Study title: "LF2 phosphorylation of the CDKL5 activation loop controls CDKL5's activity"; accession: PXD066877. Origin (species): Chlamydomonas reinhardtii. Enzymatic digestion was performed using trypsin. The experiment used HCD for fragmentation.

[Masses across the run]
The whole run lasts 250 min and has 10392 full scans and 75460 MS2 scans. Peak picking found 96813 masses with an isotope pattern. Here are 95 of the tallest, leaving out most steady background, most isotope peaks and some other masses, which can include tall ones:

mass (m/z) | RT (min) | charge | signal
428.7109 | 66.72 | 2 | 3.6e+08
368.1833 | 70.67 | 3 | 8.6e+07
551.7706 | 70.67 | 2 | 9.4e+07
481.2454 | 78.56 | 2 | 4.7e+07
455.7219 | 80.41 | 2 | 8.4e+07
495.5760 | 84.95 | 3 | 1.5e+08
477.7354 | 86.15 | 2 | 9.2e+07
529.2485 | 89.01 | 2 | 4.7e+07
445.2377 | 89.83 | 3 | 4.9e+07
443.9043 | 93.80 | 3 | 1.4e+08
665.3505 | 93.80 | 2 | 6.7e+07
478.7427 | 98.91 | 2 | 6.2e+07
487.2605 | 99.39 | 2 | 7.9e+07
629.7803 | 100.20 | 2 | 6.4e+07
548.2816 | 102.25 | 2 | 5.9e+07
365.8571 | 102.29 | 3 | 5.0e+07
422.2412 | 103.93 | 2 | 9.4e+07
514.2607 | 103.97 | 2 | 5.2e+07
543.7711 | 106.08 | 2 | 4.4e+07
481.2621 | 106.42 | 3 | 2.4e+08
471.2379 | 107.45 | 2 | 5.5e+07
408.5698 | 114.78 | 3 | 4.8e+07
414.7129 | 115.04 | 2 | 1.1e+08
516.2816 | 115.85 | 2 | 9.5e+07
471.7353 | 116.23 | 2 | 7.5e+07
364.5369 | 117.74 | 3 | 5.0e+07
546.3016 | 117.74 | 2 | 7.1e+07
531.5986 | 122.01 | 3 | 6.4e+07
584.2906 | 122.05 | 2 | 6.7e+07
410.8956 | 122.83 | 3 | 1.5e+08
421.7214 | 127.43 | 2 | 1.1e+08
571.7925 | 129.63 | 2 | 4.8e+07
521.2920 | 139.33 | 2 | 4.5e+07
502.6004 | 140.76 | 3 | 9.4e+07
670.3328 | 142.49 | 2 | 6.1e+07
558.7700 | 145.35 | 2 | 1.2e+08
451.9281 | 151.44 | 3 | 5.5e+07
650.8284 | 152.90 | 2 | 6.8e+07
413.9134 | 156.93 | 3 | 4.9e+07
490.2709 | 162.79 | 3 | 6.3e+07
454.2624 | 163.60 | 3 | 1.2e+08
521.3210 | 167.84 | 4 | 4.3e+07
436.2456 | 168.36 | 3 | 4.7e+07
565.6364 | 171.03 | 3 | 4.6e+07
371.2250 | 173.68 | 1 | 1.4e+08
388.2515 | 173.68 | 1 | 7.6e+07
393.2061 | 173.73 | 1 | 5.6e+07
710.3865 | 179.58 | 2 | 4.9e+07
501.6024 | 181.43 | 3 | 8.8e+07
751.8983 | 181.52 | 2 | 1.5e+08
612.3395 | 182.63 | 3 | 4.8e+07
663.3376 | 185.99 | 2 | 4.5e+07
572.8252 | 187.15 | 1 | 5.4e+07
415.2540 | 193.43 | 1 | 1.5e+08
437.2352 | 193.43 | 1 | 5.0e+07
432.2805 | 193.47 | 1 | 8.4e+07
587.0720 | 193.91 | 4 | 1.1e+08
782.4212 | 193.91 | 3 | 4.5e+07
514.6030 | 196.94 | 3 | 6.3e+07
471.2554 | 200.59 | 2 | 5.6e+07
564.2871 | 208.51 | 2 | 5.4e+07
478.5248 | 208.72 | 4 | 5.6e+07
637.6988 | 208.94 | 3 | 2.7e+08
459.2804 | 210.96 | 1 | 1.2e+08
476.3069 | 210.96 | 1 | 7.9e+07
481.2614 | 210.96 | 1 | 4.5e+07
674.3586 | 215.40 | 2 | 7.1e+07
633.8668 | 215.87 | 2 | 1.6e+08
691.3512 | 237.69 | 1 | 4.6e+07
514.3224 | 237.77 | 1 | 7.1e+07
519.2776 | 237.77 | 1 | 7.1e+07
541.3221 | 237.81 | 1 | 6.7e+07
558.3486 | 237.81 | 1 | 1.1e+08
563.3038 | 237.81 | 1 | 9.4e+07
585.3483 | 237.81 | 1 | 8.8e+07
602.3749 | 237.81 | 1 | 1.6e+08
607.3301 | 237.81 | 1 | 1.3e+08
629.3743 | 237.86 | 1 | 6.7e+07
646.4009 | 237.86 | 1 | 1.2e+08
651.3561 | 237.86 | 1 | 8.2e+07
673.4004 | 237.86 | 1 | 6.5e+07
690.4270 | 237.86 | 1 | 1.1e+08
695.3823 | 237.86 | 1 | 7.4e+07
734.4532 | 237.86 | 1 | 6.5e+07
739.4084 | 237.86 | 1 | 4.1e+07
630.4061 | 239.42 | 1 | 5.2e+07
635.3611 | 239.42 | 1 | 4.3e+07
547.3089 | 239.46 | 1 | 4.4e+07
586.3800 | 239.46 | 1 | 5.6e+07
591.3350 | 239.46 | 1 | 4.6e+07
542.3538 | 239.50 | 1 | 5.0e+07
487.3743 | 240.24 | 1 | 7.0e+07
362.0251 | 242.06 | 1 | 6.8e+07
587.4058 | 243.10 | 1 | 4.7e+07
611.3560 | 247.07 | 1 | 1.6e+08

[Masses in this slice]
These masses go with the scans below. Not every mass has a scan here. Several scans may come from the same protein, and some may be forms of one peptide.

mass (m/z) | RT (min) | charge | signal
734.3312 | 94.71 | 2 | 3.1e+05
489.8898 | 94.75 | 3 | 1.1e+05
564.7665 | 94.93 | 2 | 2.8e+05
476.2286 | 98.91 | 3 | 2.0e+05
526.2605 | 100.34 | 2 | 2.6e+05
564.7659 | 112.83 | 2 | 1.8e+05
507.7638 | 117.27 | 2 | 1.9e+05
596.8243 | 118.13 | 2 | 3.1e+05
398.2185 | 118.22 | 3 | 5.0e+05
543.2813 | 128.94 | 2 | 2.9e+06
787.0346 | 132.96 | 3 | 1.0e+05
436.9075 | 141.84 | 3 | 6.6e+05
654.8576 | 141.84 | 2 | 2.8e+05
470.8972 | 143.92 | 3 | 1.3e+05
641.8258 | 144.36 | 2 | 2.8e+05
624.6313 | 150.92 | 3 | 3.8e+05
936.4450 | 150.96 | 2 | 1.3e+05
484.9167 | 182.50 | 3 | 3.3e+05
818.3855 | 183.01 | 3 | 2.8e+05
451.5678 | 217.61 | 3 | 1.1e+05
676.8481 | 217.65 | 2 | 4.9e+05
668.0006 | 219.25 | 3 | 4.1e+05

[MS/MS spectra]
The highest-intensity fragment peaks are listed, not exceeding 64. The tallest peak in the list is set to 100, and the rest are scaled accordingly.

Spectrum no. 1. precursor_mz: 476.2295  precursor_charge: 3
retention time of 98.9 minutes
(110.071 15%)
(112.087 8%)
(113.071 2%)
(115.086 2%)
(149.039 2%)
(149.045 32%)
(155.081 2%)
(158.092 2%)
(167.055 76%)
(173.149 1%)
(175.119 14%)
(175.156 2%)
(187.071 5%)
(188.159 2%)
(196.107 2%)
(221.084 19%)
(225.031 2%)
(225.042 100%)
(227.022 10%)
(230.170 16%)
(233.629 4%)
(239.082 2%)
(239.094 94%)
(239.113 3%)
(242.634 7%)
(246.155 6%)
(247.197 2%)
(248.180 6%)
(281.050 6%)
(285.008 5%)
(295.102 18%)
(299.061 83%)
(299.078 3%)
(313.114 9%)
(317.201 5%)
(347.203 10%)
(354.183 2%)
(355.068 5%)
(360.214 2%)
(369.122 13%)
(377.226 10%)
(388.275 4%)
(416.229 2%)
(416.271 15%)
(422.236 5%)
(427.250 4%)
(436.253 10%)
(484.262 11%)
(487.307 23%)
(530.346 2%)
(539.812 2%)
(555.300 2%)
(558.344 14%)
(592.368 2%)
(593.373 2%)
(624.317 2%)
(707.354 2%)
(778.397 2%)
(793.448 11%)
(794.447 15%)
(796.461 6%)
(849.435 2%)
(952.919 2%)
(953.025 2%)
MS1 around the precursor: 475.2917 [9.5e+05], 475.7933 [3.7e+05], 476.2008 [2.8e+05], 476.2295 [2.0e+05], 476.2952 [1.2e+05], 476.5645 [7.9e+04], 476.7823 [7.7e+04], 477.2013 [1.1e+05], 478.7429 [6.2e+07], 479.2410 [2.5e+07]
Peaks accounted for: y1 = 175.12 | y2 = 246.16 | y3 = 347.20 | y4 = 484.26 | y4++ = 242.63 | y5 = 555.30 | b1 = 317.20 | b2 = 416.27 | b3 = 487.31 | b4 = 558.34 | y1-NH3 = 158.09 | y4-H2O++ = 233.63 | y6-H3PO4 = 624.32 | a2 = 388.28 | a4 = 530.35 | imm. H = 110.07 | imm. R-NH3 = 112.09 | cleaved tag = 230.17
Ranking:
1) [+229.1629]-SVAAM[+15.9949]S[+79.9663]AHTAR - confident, 99%
Source protein: EF-hand domain-containing protein (CHLRE_09g413950v5, A0A2K3DFU4)

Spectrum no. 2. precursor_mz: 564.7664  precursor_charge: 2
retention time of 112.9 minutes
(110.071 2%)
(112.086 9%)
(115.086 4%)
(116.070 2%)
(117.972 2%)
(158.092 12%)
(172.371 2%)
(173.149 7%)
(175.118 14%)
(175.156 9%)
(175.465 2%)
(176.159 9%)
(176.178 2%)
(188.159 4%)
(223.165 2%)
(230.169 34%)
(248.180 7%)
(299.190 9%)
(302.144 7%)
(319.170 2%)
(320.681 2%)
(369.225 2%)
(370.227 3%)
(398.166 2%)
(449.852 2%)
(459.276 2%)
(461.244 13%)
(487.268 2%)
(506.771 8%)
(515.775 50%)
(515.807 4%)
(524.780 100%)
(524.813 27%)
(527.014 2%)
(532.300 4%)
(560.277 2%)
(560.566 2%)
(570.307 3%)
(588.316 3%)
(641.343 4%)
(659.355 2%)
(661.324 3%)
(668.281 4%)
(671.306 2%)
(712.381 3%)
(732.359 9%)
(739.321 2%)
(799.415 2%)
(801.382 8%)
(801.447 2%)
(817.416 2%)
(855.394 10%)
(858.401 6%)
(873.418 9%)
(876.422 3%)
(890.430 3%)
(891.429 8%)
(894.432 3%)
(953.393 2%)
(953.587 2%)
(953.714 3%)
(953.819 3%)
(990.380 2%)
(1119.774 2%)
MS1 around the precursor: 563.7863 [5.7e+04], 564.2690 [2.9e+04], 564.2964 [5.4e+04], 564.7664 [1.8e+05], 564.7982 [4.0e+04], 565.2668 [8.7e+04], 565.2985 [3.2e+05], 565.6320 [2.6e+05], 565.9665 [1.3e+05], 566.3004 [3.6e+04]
Peaks accounted for: y1 = 175.12 | y3 = 319.17 | y5 = 461.24 | y7 = 661.32 | y8 = 732.36 | b4 = 668.28 | b5 = 739.32 | y1-NH3 = 158.09 | y3-NH3 = 302.14 | b2-H3PO4 = 370.23 | b4-H3PO4 = 570.31 | b5-H3PO4 = 641.34 | b6-H3PO4 = 712.38 | b7-H3PO4 = 799.42 | prec-H3PO4++ = 515.78 | imm. R-NH3 = 112.09 | cleaved tag = 230.17
Ranking:
1) [+229.1629]-S[+79.9663]AAEAASGR - confident, 99%
Source protein: EF-hand domain-containing protein (CHLRE_09g413950v5, A0A2K3DFU4)

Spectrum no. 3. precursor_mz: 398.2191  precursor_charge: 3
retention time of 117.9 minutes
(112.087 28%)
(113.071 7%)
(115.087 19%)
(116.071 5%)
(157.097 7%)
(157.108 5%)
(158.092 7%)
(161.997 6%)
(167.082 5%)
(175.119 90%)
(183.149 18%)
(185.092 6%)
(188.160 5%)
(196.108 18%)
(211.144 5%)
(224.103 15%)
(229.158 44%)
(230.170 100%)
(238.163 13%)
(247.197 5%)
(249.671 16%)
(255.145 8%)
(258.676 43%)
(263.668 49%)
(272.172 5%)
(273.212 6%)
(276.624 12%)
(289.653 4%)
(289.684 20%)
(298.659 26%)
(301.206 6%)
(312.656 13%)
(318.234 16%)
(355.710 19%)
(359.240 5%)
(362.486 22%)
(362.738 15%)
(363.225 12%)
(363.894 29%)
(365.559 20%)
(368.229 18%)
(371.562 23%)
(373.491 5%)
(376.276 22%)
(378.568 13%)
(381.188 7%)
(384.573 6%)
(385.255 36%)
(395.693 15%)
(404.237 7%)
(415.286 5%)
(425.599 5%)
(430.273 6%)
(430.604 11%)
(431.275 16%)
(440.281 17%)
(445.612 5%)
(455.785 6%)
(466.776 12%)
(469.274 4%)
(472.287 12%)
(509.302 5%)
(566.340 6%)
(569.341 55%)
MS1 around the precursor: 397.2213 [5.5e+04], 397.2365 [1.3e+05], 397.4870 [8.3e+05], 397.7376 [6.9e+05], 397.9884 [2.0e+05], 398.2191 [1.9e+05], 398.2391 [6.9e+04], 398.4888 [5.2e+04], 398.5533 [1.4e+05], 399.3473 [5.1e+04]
Peaks accounted for: y1 = 175.12 | y3 = 385.26 | y4 = 472.29 | y5 = 569.34 | b1 = 301.21 | b2++ = 229.16 | b3++ = 312.66 | y1-H2O = 157.11 | y1-NH3 = 158.09 | y3-NH3 = 368.23 | b2-NH3 = 440.28 | b3-H3PO4++ = 263.67 | b5-H3PO4++ = 355.71 | b5-H2O++ = 395.69 | b6-H3PO4++ = 404.24 | a1 = 273.21 | prec-H3PO4+++ = 365.56 | imm. R-NH3 = 112.09 | cleaved tag = 230.17
Ranking:
1) [+229.1629]-ARS[+79.9663]PSPLR - confident, 99%
Source protein: EF-hand domain-containing protein (CHLRE_09g413950v5, A0A2K3DFU4)

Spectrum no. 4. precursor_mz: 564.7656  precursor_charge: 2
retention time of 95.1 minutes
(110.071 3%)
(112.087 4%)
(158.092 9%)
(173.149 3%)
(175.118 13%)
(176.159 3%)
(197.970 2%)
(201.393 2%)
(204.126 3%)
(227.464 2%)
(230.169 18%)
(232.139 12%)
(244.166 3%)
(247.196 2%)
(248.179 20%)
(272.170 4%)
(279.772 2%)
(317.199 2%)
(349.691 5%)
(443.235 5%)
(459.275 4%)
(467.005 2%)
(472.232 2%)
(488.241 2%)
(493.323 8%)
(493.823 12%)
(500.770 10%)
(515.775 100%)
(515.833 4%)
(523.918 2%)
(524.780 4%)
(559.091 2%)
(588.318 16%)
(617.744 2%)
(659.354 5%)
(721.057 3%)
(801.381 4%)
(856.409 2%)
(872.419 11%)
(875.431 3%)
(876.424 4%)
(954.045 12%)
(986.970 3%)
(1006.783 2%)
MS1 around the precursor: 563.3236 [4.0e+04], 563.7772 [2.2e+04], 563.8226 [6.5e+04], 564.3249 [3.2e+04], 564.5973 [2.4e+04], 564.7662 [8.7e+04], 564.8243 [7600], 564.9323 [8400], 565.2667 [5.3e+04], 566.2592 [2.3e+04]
Peaks accounted for: y1 = 175.12 | y2 = 232.14 | b1 = 317.20 | b3 = 459.28 | b4 = 588.32 | b5 = 659.35 | y1-NH3 = 158.09 | y5-H3PO4 = 443.24 | prec-H3PO4++ = 515.78 | imm. R-NH3 = 112.09 | cleaved tag = 230.17
Ranking:
1) [+229.1629]-SAAEAAS[+79.9663]GR - confident, 99%
Source protein: EF-hand domain-containing protein (CHLRE_09g413950v5, A0A2K3DFU4)

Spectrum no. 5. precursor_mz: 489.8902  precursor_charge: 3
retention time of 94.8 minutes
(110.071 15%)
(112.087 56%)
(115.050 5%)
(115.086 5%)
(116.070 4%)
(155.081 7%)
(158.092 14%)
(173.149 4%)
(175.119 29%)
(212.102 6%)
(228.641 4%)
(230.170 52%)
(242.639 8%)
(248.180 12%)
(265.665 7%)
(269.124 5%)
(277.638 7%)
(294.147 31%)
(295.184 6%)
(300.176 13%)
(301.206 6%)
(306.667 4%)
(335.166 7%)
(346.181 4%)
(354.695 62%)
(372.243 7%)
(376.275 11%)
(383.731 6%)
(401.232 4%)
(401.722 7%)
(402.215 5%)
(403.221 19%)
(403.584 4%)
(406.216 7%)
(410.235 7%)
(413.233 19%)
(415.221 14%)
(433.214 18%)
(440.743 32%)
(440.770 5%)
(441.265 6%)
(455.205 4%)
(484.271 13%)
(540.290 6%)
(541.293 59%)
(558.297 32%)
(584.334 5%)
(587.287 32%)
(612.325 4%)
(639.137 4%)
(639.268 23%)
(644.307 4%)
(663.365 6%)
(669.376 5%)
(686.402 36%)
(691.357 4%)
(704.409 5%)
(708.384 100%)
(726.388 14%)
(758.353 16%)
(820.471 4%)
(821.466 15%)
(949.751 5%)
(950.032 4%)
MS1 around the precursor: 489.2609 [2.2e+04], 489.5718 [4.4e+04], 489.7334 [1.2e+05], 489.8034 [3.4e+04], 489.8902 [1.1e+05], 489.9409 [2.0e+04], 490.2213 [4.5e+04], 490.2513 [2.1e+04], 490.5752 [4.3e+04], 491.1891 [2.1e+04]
Peaks accounted for: y1 = 175.12 | y5 = 433.21 | y7 = 587.29 | y7++ = 294.15 | y8 = 644.31 | y10 = 758.35 | b5 = 639.27 | y1-NH3 = 158.09 | b3-H3PO4 = 413.23 | b4-H3PO4 = 484.27 | b5-H3PO4 = 541.29 | b6-H3PO4 = 612.33 | internal GGP = 212.10 | internal GGGP = 269.12 | imm. R-NH3 = 112.09 | cleaved tag = 230.17
Ranking:
1) [+229.1629]-GGS[+79.9663]AGAGGGPGGGGSR - confident, 99%
Source protein: Uncharacterized protein (CHLRE_01g054100v5, A0A2K3E890)

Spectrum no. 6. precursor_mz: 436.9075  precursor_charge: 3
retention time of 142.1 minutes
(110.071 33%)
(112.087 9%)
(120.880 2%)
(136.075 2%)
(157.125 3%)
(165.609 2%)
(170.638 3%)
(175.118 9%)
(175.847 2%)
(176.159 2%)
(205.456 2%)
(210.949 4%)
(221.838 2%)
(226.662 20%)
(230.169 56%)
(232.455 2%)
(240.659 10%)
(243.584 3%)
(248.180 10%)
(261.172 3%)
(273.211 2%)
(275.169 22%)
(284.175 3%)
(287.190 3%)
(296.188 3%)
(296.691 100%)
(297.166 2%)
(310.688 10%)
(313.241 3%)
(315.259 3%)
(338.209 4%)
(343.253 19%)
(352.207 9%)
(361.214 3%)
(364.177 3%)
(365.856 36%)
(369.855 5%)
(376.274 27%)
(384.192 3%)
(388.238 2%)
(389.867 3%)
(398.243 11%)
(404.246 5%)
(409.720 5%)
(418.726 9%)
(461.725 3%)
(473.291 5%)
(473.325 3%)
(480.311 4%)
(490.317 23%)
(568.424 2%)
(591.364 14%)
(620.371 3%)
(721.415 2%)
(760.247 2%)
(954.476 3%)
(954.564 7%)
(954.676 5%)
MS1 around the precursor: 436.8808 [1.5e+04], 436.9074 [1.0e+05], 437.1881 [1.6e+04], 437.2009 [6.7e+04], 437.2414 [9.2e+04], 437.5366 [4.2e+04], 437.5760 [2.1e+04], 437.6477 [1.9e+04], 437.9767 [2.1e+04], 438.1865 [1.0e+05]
Peaks accounted for: y1 = 376.27 | y2 = 490.32 | y3 = 591.36 | y3++ = 296.19 | b1 = 343.25 | b2 = 480.31 | b2++ = 240.66 | y2-NH3 = 473.29 | b3-H3PO4++ = 275.17 | b4-H3PO4 = 620.37 | b4-H3PO4++ = 310.69 | b5-H3PO4 = 721.42 | b5-H3PO4++ = 361.21 | a1 = 315.26 | prec-H3PO4+++ = 404.25 | imm. H = 110.07 | cleaved tag = 230.17
Ranking:
1) [+229.1629]-LHS[+79.9663]ATNK[+229.1629] - confident, 99%
Source protein: Ion transport domain-containing protein (CHLRE_03g153950v5, A0A2K3DVV6)

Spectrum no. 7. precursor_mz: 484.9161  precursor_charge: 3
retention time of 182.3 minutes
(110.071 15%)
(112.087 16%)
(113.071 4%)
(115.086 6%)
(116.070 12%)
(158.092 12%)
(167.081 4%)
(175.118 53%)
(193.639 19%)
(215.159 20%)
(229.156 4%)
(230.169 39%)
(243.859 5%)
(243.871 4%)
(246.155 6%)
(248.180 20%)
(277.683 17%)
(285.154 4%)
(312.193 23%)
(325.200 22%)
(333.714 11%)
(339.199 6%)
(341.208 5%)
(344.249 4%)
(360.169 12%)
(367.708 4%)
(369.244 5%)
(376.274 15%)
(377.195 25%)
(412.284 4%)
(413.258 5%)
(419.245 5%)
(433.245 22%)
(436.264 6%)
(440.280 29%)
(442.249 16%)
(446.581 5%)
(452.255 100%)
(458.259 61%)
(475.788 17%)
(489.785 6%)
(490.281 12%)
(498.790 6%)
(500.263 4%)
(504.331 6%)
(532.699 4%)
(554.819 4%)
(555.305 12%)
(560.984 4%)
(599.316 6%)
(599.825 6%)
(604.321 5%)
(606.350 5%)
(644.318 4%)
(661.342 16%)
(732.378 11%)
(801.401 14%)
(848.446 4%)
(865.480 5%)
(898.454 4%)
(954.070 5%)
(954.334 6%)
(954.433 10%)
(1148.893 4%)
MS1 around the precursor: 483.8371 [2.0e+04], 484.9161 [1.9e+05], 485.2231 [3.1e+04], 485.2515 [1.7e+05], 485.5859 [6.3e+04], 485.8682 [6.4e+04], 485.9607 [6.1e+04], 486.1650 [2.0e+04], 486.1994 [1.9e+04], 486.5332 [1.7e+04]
Peaks accounted for: y1 = 175.12 | y2 = 246.16 | y3 = 377.20 | y4 = 490.28 | y5 = 604.32 | y6 = 661.34 | y7 = 732.38 | b1++ = 193.64 | b2++ = 229.16 | b3++ = 277.68 | y1-NH3 = 158.09 | y3-NH3 = 360.17 | y6-NH3 = 644.32 | y8-H3PO4 = 801.40 | y9-H3PO4 = 898.45 | b2-NH3 = 440.28 | b4-H3PO4++ = 312.19 | b7-H3PO4 = 865.48 | b7-H3PO4++ = 433.25 | b8-H3PO4++ = 489.79 | b9-H3PO4++ = 555.31 | prec-H3PO4+++ = 452.26 | internal GNI = 285.15 | imm. R-NH3 = 112.09 | cleaved tag = 230.17
Ranking:
1) [+229.1629]-RAPS[+79.9663]AGNIMAR - confident, 99%
Source protein: EF-hand domain-containing protein (CHLRE_09g413950v5, A0A2K3DFU4)

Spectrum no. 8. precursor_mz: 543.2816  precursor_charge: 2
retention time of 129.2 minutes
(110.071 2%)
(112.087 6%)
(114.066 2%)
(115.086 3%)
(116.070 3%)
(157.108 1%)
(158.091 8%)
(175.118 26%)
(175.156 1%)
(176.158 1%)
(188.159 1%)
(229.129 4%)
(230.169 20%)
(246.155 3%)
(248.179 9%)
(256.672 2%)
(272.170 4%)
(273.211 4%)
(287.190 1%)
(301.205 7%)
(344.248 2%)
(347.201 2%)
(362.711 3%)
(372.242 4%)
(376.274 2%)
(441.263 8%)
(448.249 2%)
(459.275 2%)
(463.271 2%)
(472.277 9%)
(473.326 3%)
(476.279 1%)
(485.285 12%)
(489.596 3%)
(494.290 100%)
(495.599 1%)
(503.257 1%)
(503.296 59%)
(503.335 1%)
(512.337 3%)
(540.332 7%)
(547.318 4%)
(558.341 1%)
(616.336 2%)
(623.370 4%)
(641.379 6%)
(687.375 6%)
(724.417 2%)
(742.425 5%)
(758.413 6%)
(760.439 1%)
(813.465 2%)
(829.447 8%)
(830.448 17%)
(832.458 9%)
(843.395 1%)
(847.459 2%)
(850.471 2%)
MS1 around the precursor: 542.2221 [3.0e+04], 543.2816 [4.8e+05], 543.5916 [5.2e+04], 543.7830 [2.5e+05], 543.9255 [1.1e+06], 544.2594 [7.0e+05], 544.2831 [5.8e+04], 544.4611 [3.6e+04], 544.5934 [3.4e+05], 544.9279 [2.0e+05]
Peaks accounted for: y1 = 175.12 | y2 = 246.16 | y3 = 347.20 | y4 = 448.25 | y5 = 547.32 | b1 = 301.21 | b2 = 372.24 | y1-H2O = 157.11 | y1-NH3 = 158.09 | y2-NH3 = 229.13 | y6-H3PO4 = 616.34 | y7-H3PO4 = 687.38 | b3-H3PO4 = 441.26 | b4-H3PO4 = 540.33 | b5-H3PO4 = 641.38 | b6-H3PO4 = 742.43 | b7-H3PO4 = 813.47 | a1 = 273.21 | a2 = 344.25 | prec-H3PO4++ = 494.29 | imm. R-NH3 = 112.09 | cleaved tag = 230.17
Ranking:
1) [+229.1629]-AAS[+79.9663]VTTAR - fairly confident, 95%
Source protein: EF-hand domain-containing protein (CHLRE_09g413950v5, A0A2K3DFU4)

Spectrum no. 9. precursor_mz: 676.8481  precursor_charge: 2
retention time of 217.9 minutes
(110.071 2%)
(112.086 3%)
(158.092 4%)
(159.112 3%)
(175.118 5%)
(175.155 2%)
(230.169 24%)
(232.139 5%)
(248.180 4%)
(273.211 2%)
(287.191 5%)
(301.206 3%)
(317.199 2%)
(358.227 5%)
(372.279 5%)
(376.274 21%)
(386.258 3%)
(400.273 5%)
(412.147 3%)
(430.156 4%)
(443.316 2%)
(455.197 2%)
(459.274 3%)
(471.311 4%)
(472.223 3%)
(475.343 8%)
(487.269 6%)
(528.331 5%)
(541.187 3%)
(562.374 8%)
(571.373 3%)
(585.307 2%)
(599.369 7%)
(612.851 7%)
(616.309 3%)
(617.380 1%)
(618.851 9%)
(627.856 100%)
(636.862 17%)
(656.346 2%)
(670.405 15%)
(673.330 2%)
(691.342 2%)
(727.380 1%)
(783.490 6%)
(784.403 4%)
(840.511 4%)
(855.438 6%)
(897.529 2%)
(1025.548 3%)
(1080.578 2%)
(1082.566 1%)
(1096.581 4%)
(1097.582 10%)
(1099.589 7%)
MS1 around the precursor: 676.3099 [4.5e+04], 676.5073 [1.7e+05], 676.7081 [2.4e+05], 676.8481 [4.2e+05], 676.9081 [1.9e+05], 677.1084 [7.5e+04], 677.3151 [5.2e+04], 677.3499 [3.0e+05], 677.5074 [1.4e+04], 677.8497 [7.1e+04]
Peaks accounted for: y1 = 175.12 | y2 = 232.14 | b1 = 287.19 | b2 = 400.27 | b3 = 471.31 | b4 = 528.33 | b5 = 599.37 | b6 = 670.41 | b7 = 783.49 | b8 = 840.51 | b9 = 897.53 | y1-NH3 = 158.09 | y6-H3PO4 = 472.22 | y7-H3PO4 = 585.31 | y8-H3PO4 = 656.35 | y9-H3PO4 = 727.38 | y10-H3PO4 = 784.40 | y11-H3PO4 = 855.44 | a2 = 372.28 | a3 = 443.32 | a5 = 571.37 | prec-H3PO4++ = 627.86 | imm. R-NH3 = 112.09 | cleaved tag = 230.17
Ranking:
1) [+229.1629]-GLAGAALGGGS[+79.9663]GR - confident, 99%
Source protein: Ion transport domain-containing protein (CHLRE_03g153950v5, A0A2K3DVV6)

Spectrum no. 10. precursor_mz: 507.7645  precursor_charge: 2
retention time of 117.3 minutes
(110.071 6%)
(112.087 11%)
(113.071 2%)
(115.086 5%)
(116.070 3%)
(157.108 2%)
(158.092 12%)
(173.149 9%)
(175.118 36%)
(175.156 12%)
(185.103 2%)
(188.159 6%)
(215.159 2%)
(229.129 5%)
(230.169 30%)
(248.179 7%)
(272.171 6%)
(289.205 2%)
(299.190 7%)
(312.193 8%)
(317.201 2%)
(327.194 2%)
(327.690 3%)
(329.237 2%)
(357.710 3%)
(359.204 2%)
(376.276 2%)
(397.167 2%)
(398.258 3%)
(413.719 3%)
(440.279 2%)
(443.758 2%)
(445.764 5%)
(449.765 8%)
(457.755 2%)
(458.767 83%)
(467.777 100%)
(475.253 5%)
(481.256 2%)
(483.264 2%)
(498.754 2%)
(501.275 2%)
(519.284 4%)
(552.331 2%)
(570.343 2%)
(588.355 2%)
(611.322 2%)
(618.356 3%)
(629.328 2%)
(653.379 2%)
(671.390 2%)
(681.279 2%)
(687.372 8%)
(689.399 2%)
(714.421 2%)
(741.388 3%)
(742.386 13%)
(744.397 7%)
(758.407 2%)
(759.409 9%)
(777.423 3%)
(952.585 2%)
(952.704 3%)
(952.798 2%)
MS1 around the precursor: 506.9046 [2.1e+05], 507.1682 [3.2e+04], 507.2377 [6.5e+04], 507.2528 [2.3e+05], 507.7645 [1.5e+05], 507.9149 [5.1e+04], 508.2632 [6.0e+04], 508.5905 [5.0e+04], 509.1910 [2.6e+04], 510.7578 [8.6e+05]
Peaks accounted for: y1 = 175.12 | y5 = 519.28 | y6 = 618.36 | b1 = 397.17 | y1-H2O = 157.11 | y1-NH3 = 158.09 | y2-NH3 = 229.13 | y5-H2O = 501.28 | b2-H3PO4 = 398.26 | b4-H3PO4 = 570.34 | b5-H3PO4 = 671.39 | prec-H3PO4++ = 458.77 | prec-H2O++ = 498.75 | imm. R-NH3 = 112.09 | cleaved tag = 230.17
Ranking:
1) [+229.1629]-S[+79.9663]VATTAR - fairly confident, 95%
Source protein: EF-hand domain-containing protein (CHLRE_09g413950v5, A0A2K3DFU4)

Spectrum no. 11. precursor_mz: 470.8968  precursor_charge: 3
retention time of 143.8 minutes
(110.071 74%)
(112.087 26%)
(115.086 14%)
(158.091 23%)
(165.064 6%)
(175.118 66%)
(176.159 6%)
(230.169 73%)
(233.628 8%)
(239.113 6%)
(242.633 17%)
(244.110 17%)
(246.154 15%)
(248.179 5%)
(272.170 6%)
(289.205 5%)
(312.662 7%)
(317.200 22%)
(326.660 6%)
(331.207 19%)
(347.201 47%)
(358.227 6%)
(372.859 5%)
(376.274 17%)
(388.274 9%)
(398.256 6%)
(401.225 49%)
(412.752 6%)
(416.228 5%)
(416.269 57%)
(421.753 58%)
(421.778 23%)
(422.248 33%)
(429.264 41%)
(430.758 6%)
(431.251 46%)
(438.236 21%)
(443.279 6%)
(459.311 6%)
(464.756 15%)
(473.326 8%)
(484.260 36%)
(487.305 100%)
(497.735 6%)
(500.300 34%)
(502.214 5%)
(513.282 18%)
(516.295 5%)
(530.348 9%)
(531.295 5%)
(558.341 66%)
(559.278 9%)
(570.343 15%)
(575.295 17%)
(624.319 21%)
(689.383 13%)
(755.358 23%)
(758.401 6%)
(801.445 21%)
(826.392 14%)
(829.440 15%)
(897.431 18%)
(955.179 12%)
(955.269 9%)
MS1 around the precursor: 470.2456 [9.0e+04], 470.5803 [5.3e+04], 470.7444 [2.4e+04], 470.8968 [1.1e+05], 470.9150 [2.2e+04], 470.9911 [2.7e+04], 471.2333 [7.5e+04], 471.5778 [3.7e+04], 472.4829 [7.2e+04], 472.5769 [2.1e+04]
Compared with scan 1, the neutral mass is about 16.00 Da lighter. Shared peaks include that scan's b2, b3, b4, y1, y2, y3, y4 and y4++.
Peaks accounted for: y1 = 175.12 | y2 = 246.15 | y3 = 347.20 | y4 = 484.26 | y4++ = 242.63 | b1 = 317.20 | b2 = 416.27 | b3 = 487.31 | b4 = 558.34 | b5 = 689.38 | y1-NH3 = 158.09 | y4-H2O++ = 233.63 | y6-H3PO4 = 624.32 | y6-H3PO4++ = 312.66 | y7-H3PO4 = 755.36 | y8-H3PO4 = 826.39 | y9-H3PO4 = 897.43 | b2-H2O = 398.26 | b6-H3PO4 = 758.40 | b7-H3PO4 = 829.44 | a1 = 289.21 | a2 = 388.27 | a3 = 459.31 | a4 = 530.35 | prec-H3PO4+++ = 438.24 | internal HT = 239.11 | imm. H = 110.07 | imm. R-NH3 = 112.09 | cleaved tag = 230.17
Ranking:
1) [+229.1629]-SVAAMS[+79.9663]AHTAR - confident, 99%
Source protein: EF-hand domain-containing protein (CHLRE_09g413950v5, A0A2K3DFU4)

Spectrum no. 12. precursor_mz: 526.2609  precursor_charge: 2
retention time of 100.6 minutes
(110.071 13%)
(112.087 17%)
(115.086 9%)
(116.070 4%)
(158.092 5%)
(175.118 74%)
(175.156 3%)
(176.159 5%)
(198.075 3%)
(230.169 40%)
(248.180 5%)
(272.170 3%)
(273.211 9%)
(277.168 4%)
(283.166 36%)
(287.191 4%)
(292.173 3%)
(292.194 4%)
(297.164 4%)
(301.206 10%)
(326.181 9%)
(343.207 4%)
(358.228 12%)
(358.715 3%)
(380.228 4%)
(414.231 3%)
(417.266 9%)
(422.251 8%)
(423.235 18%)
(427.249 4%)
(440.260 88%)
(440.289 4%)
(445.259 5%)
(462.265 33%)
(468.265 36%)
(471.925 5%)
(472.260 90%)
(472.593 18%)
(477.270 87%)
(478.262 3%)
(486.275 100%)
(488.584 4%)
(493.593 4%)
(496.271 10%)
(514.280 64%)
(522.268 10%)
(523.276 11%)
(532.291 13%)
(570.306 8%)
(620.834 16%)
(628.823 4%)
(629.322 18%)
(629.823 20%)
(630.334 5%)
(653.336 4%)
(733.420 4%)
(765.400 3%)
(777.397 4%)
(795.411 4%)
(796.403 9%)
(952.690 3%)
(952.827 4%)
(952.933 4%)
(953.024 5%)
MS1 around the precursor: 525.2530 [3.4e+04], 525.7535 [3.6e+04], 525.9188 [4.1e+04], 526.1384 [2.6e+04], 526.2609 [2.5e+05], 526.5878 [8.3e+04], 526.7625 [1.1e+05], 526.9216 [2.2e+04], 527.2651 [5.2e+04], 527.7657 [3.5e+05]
Peaks accounted for: y1 = 175.12 | y3 = 343.21 | y4 = 440.26 | b1 = 301.21 | b2 = 358.23 | b3 = 445.26 | y1-NH3 = 158.09 | y3-NH3 = 326.18 | y4-H2O = 422.25 | y4-NH3 = 423.24 | y7-H3PO4 = 653.34 | b3-H2O = 427.25 | b4-H3PO4 = 514.28 | a1 = 273.21 | a3 = 417.27 | prec-H3PO4++ = 477.27 | imm. R-NH3 = 112.09 | cleaved tag = 230.17
Ranking:
1) [+229.1629]-AGSS[+79.9663]PPAR - confident, 98%
Source protein: EF-hand domain-containing protein (CHLRE_09g413950v5, A0A2K3DFU4)

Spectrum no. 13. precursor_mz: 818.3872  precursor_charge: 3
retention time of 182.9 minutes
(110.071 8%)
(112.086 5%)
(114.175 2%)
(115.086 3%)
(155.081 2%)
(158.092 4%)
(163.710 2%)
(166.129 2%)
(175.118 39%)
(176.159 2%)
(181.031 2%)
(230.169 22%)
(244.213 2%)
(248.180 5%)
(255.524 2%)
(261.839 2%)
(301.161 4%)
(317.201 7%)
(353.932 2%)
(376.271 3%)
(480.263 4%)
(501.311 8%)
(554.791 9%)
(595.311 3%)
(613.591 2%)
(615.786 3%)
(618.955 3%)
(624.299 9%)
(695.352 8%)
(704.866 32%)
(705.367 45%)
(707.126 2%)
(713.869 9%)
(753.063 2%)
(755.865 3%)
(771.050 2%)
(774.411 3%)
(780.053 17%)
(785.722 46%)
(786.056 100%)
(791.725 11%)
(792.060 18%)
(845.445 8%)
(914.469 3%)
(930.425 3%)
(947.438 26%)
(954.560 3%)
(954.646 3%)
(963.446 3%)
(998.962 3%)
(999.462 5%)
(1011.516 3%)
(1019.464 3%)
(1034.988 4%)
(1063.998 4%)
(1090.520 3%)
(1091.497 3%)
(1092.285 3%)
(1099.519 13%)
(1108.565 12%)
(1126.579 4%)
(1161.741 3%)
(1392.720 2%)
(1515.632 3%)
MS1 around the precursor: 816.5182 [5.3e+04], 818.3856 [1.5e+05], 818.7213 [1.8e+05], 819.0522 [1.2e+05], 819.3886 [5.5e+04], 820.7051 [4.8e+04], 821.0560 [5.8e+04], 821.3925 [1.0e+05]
Peaks accounted for: y1 = 175.12 | y5 = 501.31 | y8 = 774.41 | y9 = 845.45 | y18++ = 930.43 | b1 = 317.20 | b2 = 480.26 | b4 = 695.35 | b6 = 947.44 | b8 = 1091.50 | b9++ = 624.30 | y1-NH3 = 158.09 | y10-H3PO4 = 914.47 | y11-H3PO4 = 1011.52 | y12-H3PO4 = 1108.57 | y12-H3PO4++ = 554.79 | y15-H3PO4++ = 704.87 | b9-NH3++ = 615.79 | b12-H3PO4++ = 755.87 | b17-H3PO4++ = 963.45 | b18-H3PO4++ = 998.96 | prec-H3PO4+++ = 785.72 | internal GSR = 301.16 | imm. H = 110.07 | imm. R-NH3 = 112.09 | cleaved tag = 230.17 | y15-H3PO4++ isotope = 705.37 | prec-H3PO4+++ isotope = 786.06 | b18-H3PO4++ isotope = 999.46
Ranking:
1) [+229.1629]-SYNTHDGSRPPS[+79.9663]AGSEAAALR - confident, 99%
Source protein: EF-hand domain-containing protein (CHLRE_09g413950v5, A0A2K3DFU4)

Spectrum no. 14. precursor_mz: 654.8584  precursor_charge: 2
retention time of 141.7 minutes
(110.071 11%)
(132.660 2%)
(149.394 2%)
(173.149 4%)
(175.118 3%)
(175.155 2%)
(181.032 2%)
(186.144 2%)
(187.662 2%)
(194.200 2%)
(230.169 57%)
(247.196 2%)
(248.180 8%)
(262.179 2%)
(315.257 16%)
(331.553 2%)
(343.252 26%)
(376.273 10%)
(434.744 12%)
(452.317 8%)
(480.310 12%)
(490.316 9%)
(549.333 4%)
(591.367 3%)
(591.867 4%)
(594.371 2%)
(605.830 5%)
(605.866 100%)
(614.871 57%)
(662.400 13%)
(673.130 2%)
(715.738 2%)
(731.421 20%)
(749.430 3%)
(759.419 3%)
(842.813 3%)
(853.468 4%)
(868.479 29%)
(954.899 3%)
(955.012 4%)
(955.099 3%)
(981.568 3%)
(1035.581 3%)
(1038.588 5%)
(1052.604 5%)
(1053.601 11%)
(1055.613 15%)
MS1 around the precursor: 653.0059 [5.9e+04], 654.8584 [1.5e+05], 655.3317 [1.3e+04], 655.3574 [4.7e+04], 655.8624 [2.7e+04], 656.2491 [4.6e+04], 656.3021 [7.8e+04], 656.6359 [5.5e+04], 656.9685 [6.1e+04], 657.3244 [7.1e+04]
Same neutral mass as scan 6, at another charge and at about the same time. Recurring here: that scan's b1, b2, y1, y2 and y3.
Peaks accounted for: y1 = 376.27 | y2 = 490.32 | y3 = 591.37 | y4 = 662.40 | b1 = 343.25 | b2 = 480.31 | y5-H3PO4 = 731.42 | y6-H3PO4 = 868.48 | y6-H3PO4++ = 434.74 | b3-H3PO4 = 549.33 | a1 = 315.26 | a2 = 452.32 | prec-H3PO4++ = 605.87 | imm. H = 110.07 | cleaved tag = 230.17
Ranking:
1) [+229.1629]-LHS[+79.9663]ATNK[+229.1629] - confident, 99%
Source protein: Ion transport domain-containing protein (CHLRE_03g153950v5, A0A2K3DVV6)

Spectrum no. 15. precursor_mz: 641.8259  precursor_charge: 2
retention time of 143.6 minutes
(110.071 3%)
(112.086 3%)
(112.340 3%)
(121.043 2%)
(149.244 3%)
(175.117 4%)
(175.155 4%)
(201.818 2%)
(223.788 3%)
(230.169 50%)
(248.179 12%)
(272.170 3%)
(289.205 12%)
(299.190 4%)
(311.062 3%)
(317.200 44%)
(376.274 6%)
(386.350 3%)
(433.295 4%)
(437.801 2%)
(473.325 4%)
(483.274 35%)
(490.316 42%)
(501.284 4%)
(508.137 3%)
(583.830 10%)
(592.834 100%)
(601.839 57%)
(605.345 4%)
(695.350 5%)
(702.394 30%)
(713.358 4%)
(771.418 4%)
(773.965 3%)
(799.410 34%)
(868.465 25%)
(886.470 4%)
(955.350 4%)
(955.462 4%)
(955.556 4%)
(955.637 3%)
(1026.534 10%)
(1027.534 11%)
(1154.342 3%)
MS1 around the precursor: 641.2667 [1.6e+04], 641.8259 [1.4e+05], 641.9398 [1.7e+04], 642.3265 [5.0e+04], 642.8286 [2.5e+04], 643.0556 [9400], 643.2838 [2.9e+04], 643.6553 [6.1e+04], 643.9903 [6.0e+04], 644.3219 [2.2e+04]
Peaks accounted for: y1 = 376.27 | y2 = 433.30 | y3 = 490.32 | y4 = 605.35 | y5 = 702.39 | b1 = 317.20 | y6-H3PO4 = 771.42 | y7-H3PO4 = 868.47 | b3-H3PO4 = 483.27 | b5-H3PO4 = 695.35 | a1 = 289.21 | prec-H3PO4++ = 592.83 | cleaved tag = 230.17
Ranking:
1) [+229.1629]-SPS[+79.9663]PDGGK[+229.1629] - confident, 98%
Source protein: EF-hand domain-containing protein (CHLRE_09g413950v5, A0A2K3DFU4)

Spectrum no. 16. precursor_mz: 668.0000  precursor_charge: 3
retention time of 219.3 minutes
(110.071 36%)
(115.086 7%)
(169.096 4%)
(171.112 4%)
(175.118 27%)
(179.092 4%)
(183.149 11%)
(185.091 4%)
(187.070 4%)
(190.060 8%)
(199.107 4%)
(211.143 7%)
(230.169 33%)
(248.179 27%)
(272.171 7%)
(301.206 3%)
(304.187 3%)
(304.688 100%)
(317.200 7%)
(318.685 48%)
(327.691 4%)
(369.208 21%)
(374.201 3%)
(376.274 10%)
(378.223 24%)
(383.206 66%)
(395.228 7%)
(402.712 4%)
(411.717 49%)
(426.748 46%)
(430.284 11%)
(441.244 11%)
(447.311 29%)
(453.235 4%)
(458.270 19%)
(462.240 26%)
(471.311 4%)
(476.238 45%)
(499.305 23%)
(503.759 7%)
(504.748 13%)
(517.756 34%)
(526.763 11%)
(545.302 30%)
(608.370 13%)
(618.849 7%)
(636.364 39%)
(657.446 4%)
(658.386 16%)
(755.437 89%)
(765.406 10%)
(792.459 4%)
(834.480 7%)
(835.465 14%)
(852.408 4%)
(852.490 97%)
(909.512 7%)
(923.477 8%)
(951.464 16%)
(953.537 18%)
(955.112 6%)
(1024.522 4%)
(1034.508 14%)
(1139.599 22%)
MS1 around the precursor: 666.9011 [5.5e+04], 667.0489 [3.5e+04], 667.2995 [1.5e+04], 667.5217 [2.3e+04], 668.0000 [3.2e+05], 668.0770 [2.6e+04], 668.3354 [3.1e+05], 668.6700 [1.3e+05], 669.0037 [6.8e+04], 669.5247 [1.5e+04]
Peaks accounted for: y1 = 175.12 | y4 = 458.27 | y5 = 545.30 | y6 = 658.39 | y7 = 755.44 | y7++ = 378.22 | y8 = 852.49 | y8++ = 426.75 | y9 = 953.54 | y11 = 1139.60 | b1 = 317.20 | b2 = 430.28 | y4-NH3 = 441.24 | y8-H2O = 834.48 | y8-NH3 = 835.47 | b3-H3PO4 = 499.31 | b4-H3PO4 = 636.36 | b4-H3PO4++ = 318.69 | b5-H3PO4 = 765.41 | b5-H3PO4++ = 383.21 | b6-H3PO4++ = 411.72 | b7-H3PO4 = 951.46 | b7-H3PO4++ = 476.24 | b8-H3PO4++ = 526.76 | internal TP-CO = 171.11 | internal PL-CO = 183.15 | internal SP = 185.09 | internal EG = 187.07 | internal TP = 199.11 | internal PL = 211.14 | internal PPLS = 395.23 | imm. H = 110.07 | cleaved tag = 230.17
Ranking:
1) [+229.1629]-SLS[+79.9663]HEGETPPLSPSVR - confident, 99%
Source protein: EF-hand domain-containing protein (CHLRE_09g413950v5, A0A2K3DFU4)

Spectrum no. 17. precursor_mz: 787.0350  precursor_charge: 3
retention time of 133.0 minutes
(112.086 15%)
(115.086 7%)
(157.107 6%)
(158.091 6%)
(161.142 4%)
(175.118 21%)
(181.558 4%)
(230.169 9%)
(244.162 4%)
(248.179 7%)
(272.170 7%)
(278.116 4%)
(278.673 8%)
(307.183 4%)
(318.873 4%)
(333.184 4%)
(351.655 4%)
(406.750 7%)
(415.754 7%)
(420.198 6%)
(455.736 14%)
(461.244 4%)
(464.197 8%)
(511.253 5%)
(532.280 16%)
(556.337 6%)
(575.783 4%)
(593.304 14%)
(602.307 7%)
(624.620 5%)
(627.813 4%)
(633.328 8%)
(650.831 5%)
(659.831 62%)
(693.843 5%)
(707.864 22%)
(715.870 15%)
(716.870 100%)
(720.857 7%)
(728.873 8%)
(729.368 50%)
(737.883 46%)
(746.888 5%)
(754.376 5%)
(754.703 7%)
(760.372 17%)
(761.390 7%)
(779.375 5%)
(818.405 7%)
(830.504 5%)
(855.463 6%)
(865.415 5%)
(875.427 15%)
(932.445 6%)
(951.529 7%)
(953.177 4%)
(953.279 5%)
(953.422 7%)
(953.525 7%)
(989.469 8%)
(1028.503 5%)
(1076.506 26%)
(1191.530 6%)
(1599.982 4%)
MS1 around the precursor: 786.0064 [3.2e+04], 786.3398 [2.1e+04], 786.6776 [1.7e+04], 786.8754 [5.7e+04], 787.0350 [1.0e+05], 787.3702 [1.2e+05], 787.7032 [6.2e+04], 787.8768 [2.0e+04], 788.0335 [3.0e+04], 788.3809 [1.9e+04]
Peaks accounted for: y1 = 175.12 | y3 = 333.18 | y5 = 461.24 | y6 = 532.28 | y7 = 633.33 | y9 = 761.39 | y10 = 818.41 | y11 = 875.43 | y12 = 932.45 | y13 = 989.47 | y14 = 1076.51 | y15 = 1191.53 | b2++ = 244.16 | b6++ = 420.20 | y1-H2O = 157.11 | y1-NH3 = 158.09 | b3-H3PO4 = 556.34 | b3-H3PO4++ = 278.67 | b4-H3PO4++ = 307.18 | b8-H2O++ = 511.25 | b10-H3PO4++ = 593.30 | b13-H3PO4++ = 693.84 | b16-H3PO4++ = 779.38 | b18-H3PO4++ = 865.42 | prec-H3PO4+++ = 754.38 | imm. R-NH3 = 112.09 | cleaved tag = 230.17
Ranking:
1) [+229.1629]-TRS[+79.9663]GAGVTEDSGGGGGATAGASAR - leaning, 80%
2) [+229.1629]-T[+79.9663]RSGAGVTEDSGGGGGATAGASAR - doubtful, 20%
Same sequence; the site is what is uncertain.
Source protein: EF-hand domain-containing protein (CHLRE_09g413950v5, A0A2K3DFU4)

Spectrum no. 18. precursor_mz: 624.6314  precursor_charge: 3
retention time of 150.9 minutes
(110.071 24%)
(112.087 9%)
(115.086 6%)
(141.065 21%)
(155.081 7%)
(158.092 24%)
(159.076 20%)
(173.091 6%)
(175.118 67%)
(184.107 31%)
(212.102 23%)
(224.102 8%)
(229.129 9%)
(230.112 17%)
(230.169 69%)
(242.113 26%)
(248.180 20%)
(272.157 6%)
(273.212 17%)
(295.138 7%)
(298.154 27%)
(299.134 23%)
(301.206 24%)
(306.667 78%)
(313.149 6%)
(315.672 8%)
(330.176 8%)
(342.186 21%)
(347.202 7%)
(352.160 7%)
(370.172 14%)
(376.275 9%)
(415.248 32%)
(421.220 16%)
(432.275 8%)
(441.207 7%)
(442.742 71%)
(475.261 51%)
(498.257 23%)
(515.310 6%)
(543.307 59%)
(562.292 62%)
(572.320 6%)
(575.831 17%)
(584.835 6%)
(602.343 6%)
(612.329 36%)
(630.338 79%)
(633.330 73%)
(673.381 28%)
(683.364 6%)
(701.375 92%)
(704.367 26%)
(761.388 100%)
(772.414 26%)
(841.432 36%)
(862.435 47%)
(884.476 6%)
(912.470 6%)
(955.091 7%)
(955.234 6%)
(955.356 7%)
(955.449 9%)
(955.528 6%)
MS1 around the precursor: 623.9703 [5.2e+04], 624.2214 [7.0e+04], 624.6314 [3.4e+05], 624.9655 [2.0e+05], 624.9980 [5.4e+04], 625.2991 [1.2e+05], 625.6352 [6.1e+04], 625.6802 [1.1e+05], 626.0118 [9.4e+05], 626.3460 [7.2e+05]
Peaks accounted for: y1 = 175.12 | y3 = 347.20 | y5 = 475.26 | y6 = 562.29 | y7 = 633.33 | y8 = 704.37 | y9 = 761.39 | y10 = 862.44 | b1 = 301.21 | b2 = 415.25 | b3 = 543.31 | b4 = 630.34 | b5 = 701.38 | b6 = 772.41 | y1-NH3 = 158.09 | y2-NH3 = 229.13 | y3-NH3 = 330.18 | b4-H2O = 612.33 | b5-H2O = 683.36 | b7-H3PO4 = 841.43 | b8-H3PO4 = 912.47 | a1 = 273.21 | a3 = 515.31 | a4 = 602.34 | a5 = 673.38 | internal SA-H2O = 141.07 | internal AT-H2O = 155.08 | internal SA = 159.08 | internal AT = 173.09 | internal SAA-H2O = 212.10 | internal SAA = 230.11 | imm. R-NH3 = 112.09 | cleaved tag = 230.17
Ranking:
1) [+229.1629]-ANQSAAS[+79.9663]ATGAASGATAR - confident, 99%
Source protein: EF-hand domain-containing protein (CHLRE_09g413950v5, A0A2K3DFU4)

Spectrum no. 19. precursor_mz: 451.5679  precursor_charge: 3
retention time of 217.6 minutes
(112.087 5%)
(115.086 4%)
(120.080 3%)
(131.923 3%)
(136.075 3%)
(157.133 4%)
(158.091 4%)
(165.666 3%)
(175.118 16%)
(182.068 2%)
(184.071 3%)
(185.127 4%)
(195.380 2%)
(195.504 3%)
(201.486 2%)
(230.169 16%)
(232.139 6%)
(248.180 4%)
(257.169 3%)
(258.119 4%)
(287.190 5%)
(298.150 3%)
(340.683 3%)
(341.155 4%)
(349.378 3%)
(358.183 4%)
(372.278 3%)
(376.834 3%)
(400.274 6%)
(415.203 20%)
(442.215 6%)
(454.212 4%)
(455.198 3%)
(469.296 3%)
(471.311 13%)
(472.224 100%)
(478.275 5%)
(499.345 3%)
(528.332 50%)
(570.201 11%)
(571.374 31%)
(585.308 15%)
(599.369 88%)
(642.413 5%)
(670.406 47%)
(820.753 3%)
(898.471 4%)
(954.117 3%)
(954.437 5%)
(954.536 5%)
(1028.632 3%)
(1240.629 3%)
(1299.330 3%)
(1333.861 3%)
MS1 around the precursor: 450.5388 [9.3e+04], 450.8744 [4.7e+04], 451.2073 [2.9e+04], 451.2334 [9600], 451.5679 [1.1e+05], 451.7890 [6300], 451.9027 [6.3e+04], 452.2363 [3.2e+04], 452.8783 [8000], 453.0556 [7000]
Same neutral mass as scan 9, at another charge and at about the same time. The peaks in common include that scan's b1, b2, b3, b4, b5, b6, y1 and y2.
Peaks accounted for: y1 = 175.12 | y2 = 232.14 | y6 = 570.20 | b1 = 287.19 | b2 = 400.27 | b3 = 471.31 | b4 = 528.33 | b5 = 599.37 | b6 = 670.41 | y1-NH3 = 158.09 | y4-H3PO4 = 358.18 | y5-H3PO4 = 415.20 | y6-H3PO4 = 472.22 | y7-H3PO4 = 585.31 | a2 = 372.28 | a5 = 571.37 | a6 = 642.41 | internal LA-CO = 157.13 | internal LA = 185.13 | imm. R-NH3 = 112.09 | cleaved tag = 230.17
Ranking:
1) [+229.1629]-GLAGAALGGGS[+79.9663]GR - confident, 99%
Source protein: Ion transport domain-containing protein (CHLRE_03g153950v5, A0A2K3DVV6)

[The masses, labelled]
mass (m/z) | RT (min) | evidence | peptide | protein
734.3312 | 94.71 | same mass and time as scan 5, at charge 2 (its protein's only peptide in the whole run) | [+229.1629]-GGS[+79.9663]AGAGGGPGGGGSR | Uncharacterized protein (A0A2K3E890) (rests on one peptide)
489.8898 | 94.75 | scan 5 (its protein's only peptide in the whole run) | [+229.1629]-GGS[+79.9663]AGAGGGPGGGGSR | Uncharacterized protein (A0A2K3E890) (rests on one peptide)
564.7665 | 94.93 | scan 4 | [+229.1629]-SAAEAAS[+79.9663]GR | EF-hand domain-containing protein (A0A2K3DFU4)
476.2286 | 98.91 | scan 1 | [+229.1629]-SVAAM[+15.9949]S[+79.9663]AHTAR | EF-hand domain-containing protein (A0A2K3DFU4)
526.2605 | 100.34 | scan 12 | [+229.1629]-AGSS[+79.9663]PPAR | EF-hand domain-containing protein (A0A2K3DFU4)
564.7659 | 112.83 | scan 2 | [+229.1629]-S[+79.9663]AAEAASGR | EF-hand domain-containing protein (A0A2K3DFU4)
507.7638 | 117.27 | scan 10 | [+229.1629]-S[+79.9663]VATTAR | EF-hand domain-containing protein (A0A2K3DFU4)
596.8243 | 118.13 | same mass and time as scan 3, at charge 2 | [+229.1629]-ARS[+79.9663]PSPLR | EF-hand domain-containing protein (A0A2K3DFU4)
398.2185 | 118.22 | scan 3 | [+229.1629]-ARS[+79.9663]PSPLR | EF-hand domain-containing protein (A0A2K3DFU4)
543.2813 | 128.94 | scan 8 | [+229.1629]-AAS[+79.9663]VTTAR | EF-hand domain-containing protein (A0A2K3DFU4)
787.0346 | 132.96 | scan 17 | [+229.1629]-TRS[+79.9663]GAGVTEDSGGGGGATAGASAR (site uncertain) | EF-hand domain-containing protein (A0A2K3DFU4)
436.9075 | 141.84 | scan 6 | [+229.1629]-LHS[+79.9663]ATNK[+229.1629] | Ion transport domain-containing protein (A0A2K3DVV6)
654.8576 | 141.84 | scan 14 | [+229.1629]-LHS[+79.9663]ATNK[+229.1629] | Ion transport domain-containing protein (A0A2K3DVV6)
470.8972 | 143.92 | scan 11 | [+229.1629]-SVAAMS[+79.9663]AHTAR | EF-hand domain-containing protein (A0A2K3DFU4)
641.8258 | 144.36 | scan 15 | [+229.1629]-SPS[+79.9663]PDGGK[+229.1629] | EF-hand domain-containing protein (A0A2K3DFU4)
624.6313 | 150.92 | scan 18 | [+229.1629]-ANQSAAS[+79.9663]ATGAASGATAR | EF-hand domain-containing protein (A0A2K3DFU4)
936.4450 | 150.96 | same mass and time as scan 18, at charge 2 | [+229.1629]-ANQSAAS[+79.9663]ATGAASGATAR | EF-hand domain-containing protein (A0A2K3DFU4)
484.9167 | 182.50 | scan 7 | [+229.1629]-RAPS[+79.9663]AGNIMAR | EF-hand domain-containing protein (A0A2K3DFU4)
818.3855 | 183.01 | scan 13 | [+229.1629]-SYNTHDGSRPPS[+79.9663]AGSEAAALR | EF-hand domain-containing protein (A0A2K3DFU4)
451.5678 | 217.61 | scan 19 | [+229.1629]-GLAGAALGGGS[+79.9663]GR | Ion transport domain-containing protein (A0A2K3DVV6)
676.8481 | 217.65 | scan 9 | [+229.1629]-GLAGAALGGGS[+79.9663]GR | Ion transport domain-containing protein (A0A2K3DVV6)
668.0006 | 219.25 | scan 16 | [+229.1629]-SLS[+79.9663]HEGETPPLSPSVR | EF-hand domain-containing protein (A0A2K3DFU4)

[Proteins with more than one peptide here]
- Scans 1, 2, 3, 4, 7, 8, 10, 11, 12, 13, 15, 16, 17 and 18: 12 peptides of EF-hand domain-containing protein (CHLRE_09g413950v5, A0A2K3DFU4). These scans cover residues 122-130, 134-144, 200-206, 595-605, 698-715, 954-961, 1379-1402, 1536-1551, 1663-1670, 1950-1970 and 2350-2365 of its 2499 residues.
- Scans 6, 9, 14 and 19: 2 peptides of Ion transport domain-containing protein (CHLRE_03g153950v5, A0A2K3DVV6). These scans cover residues 1007-1019 and 1053-1059 of its 1425 residues.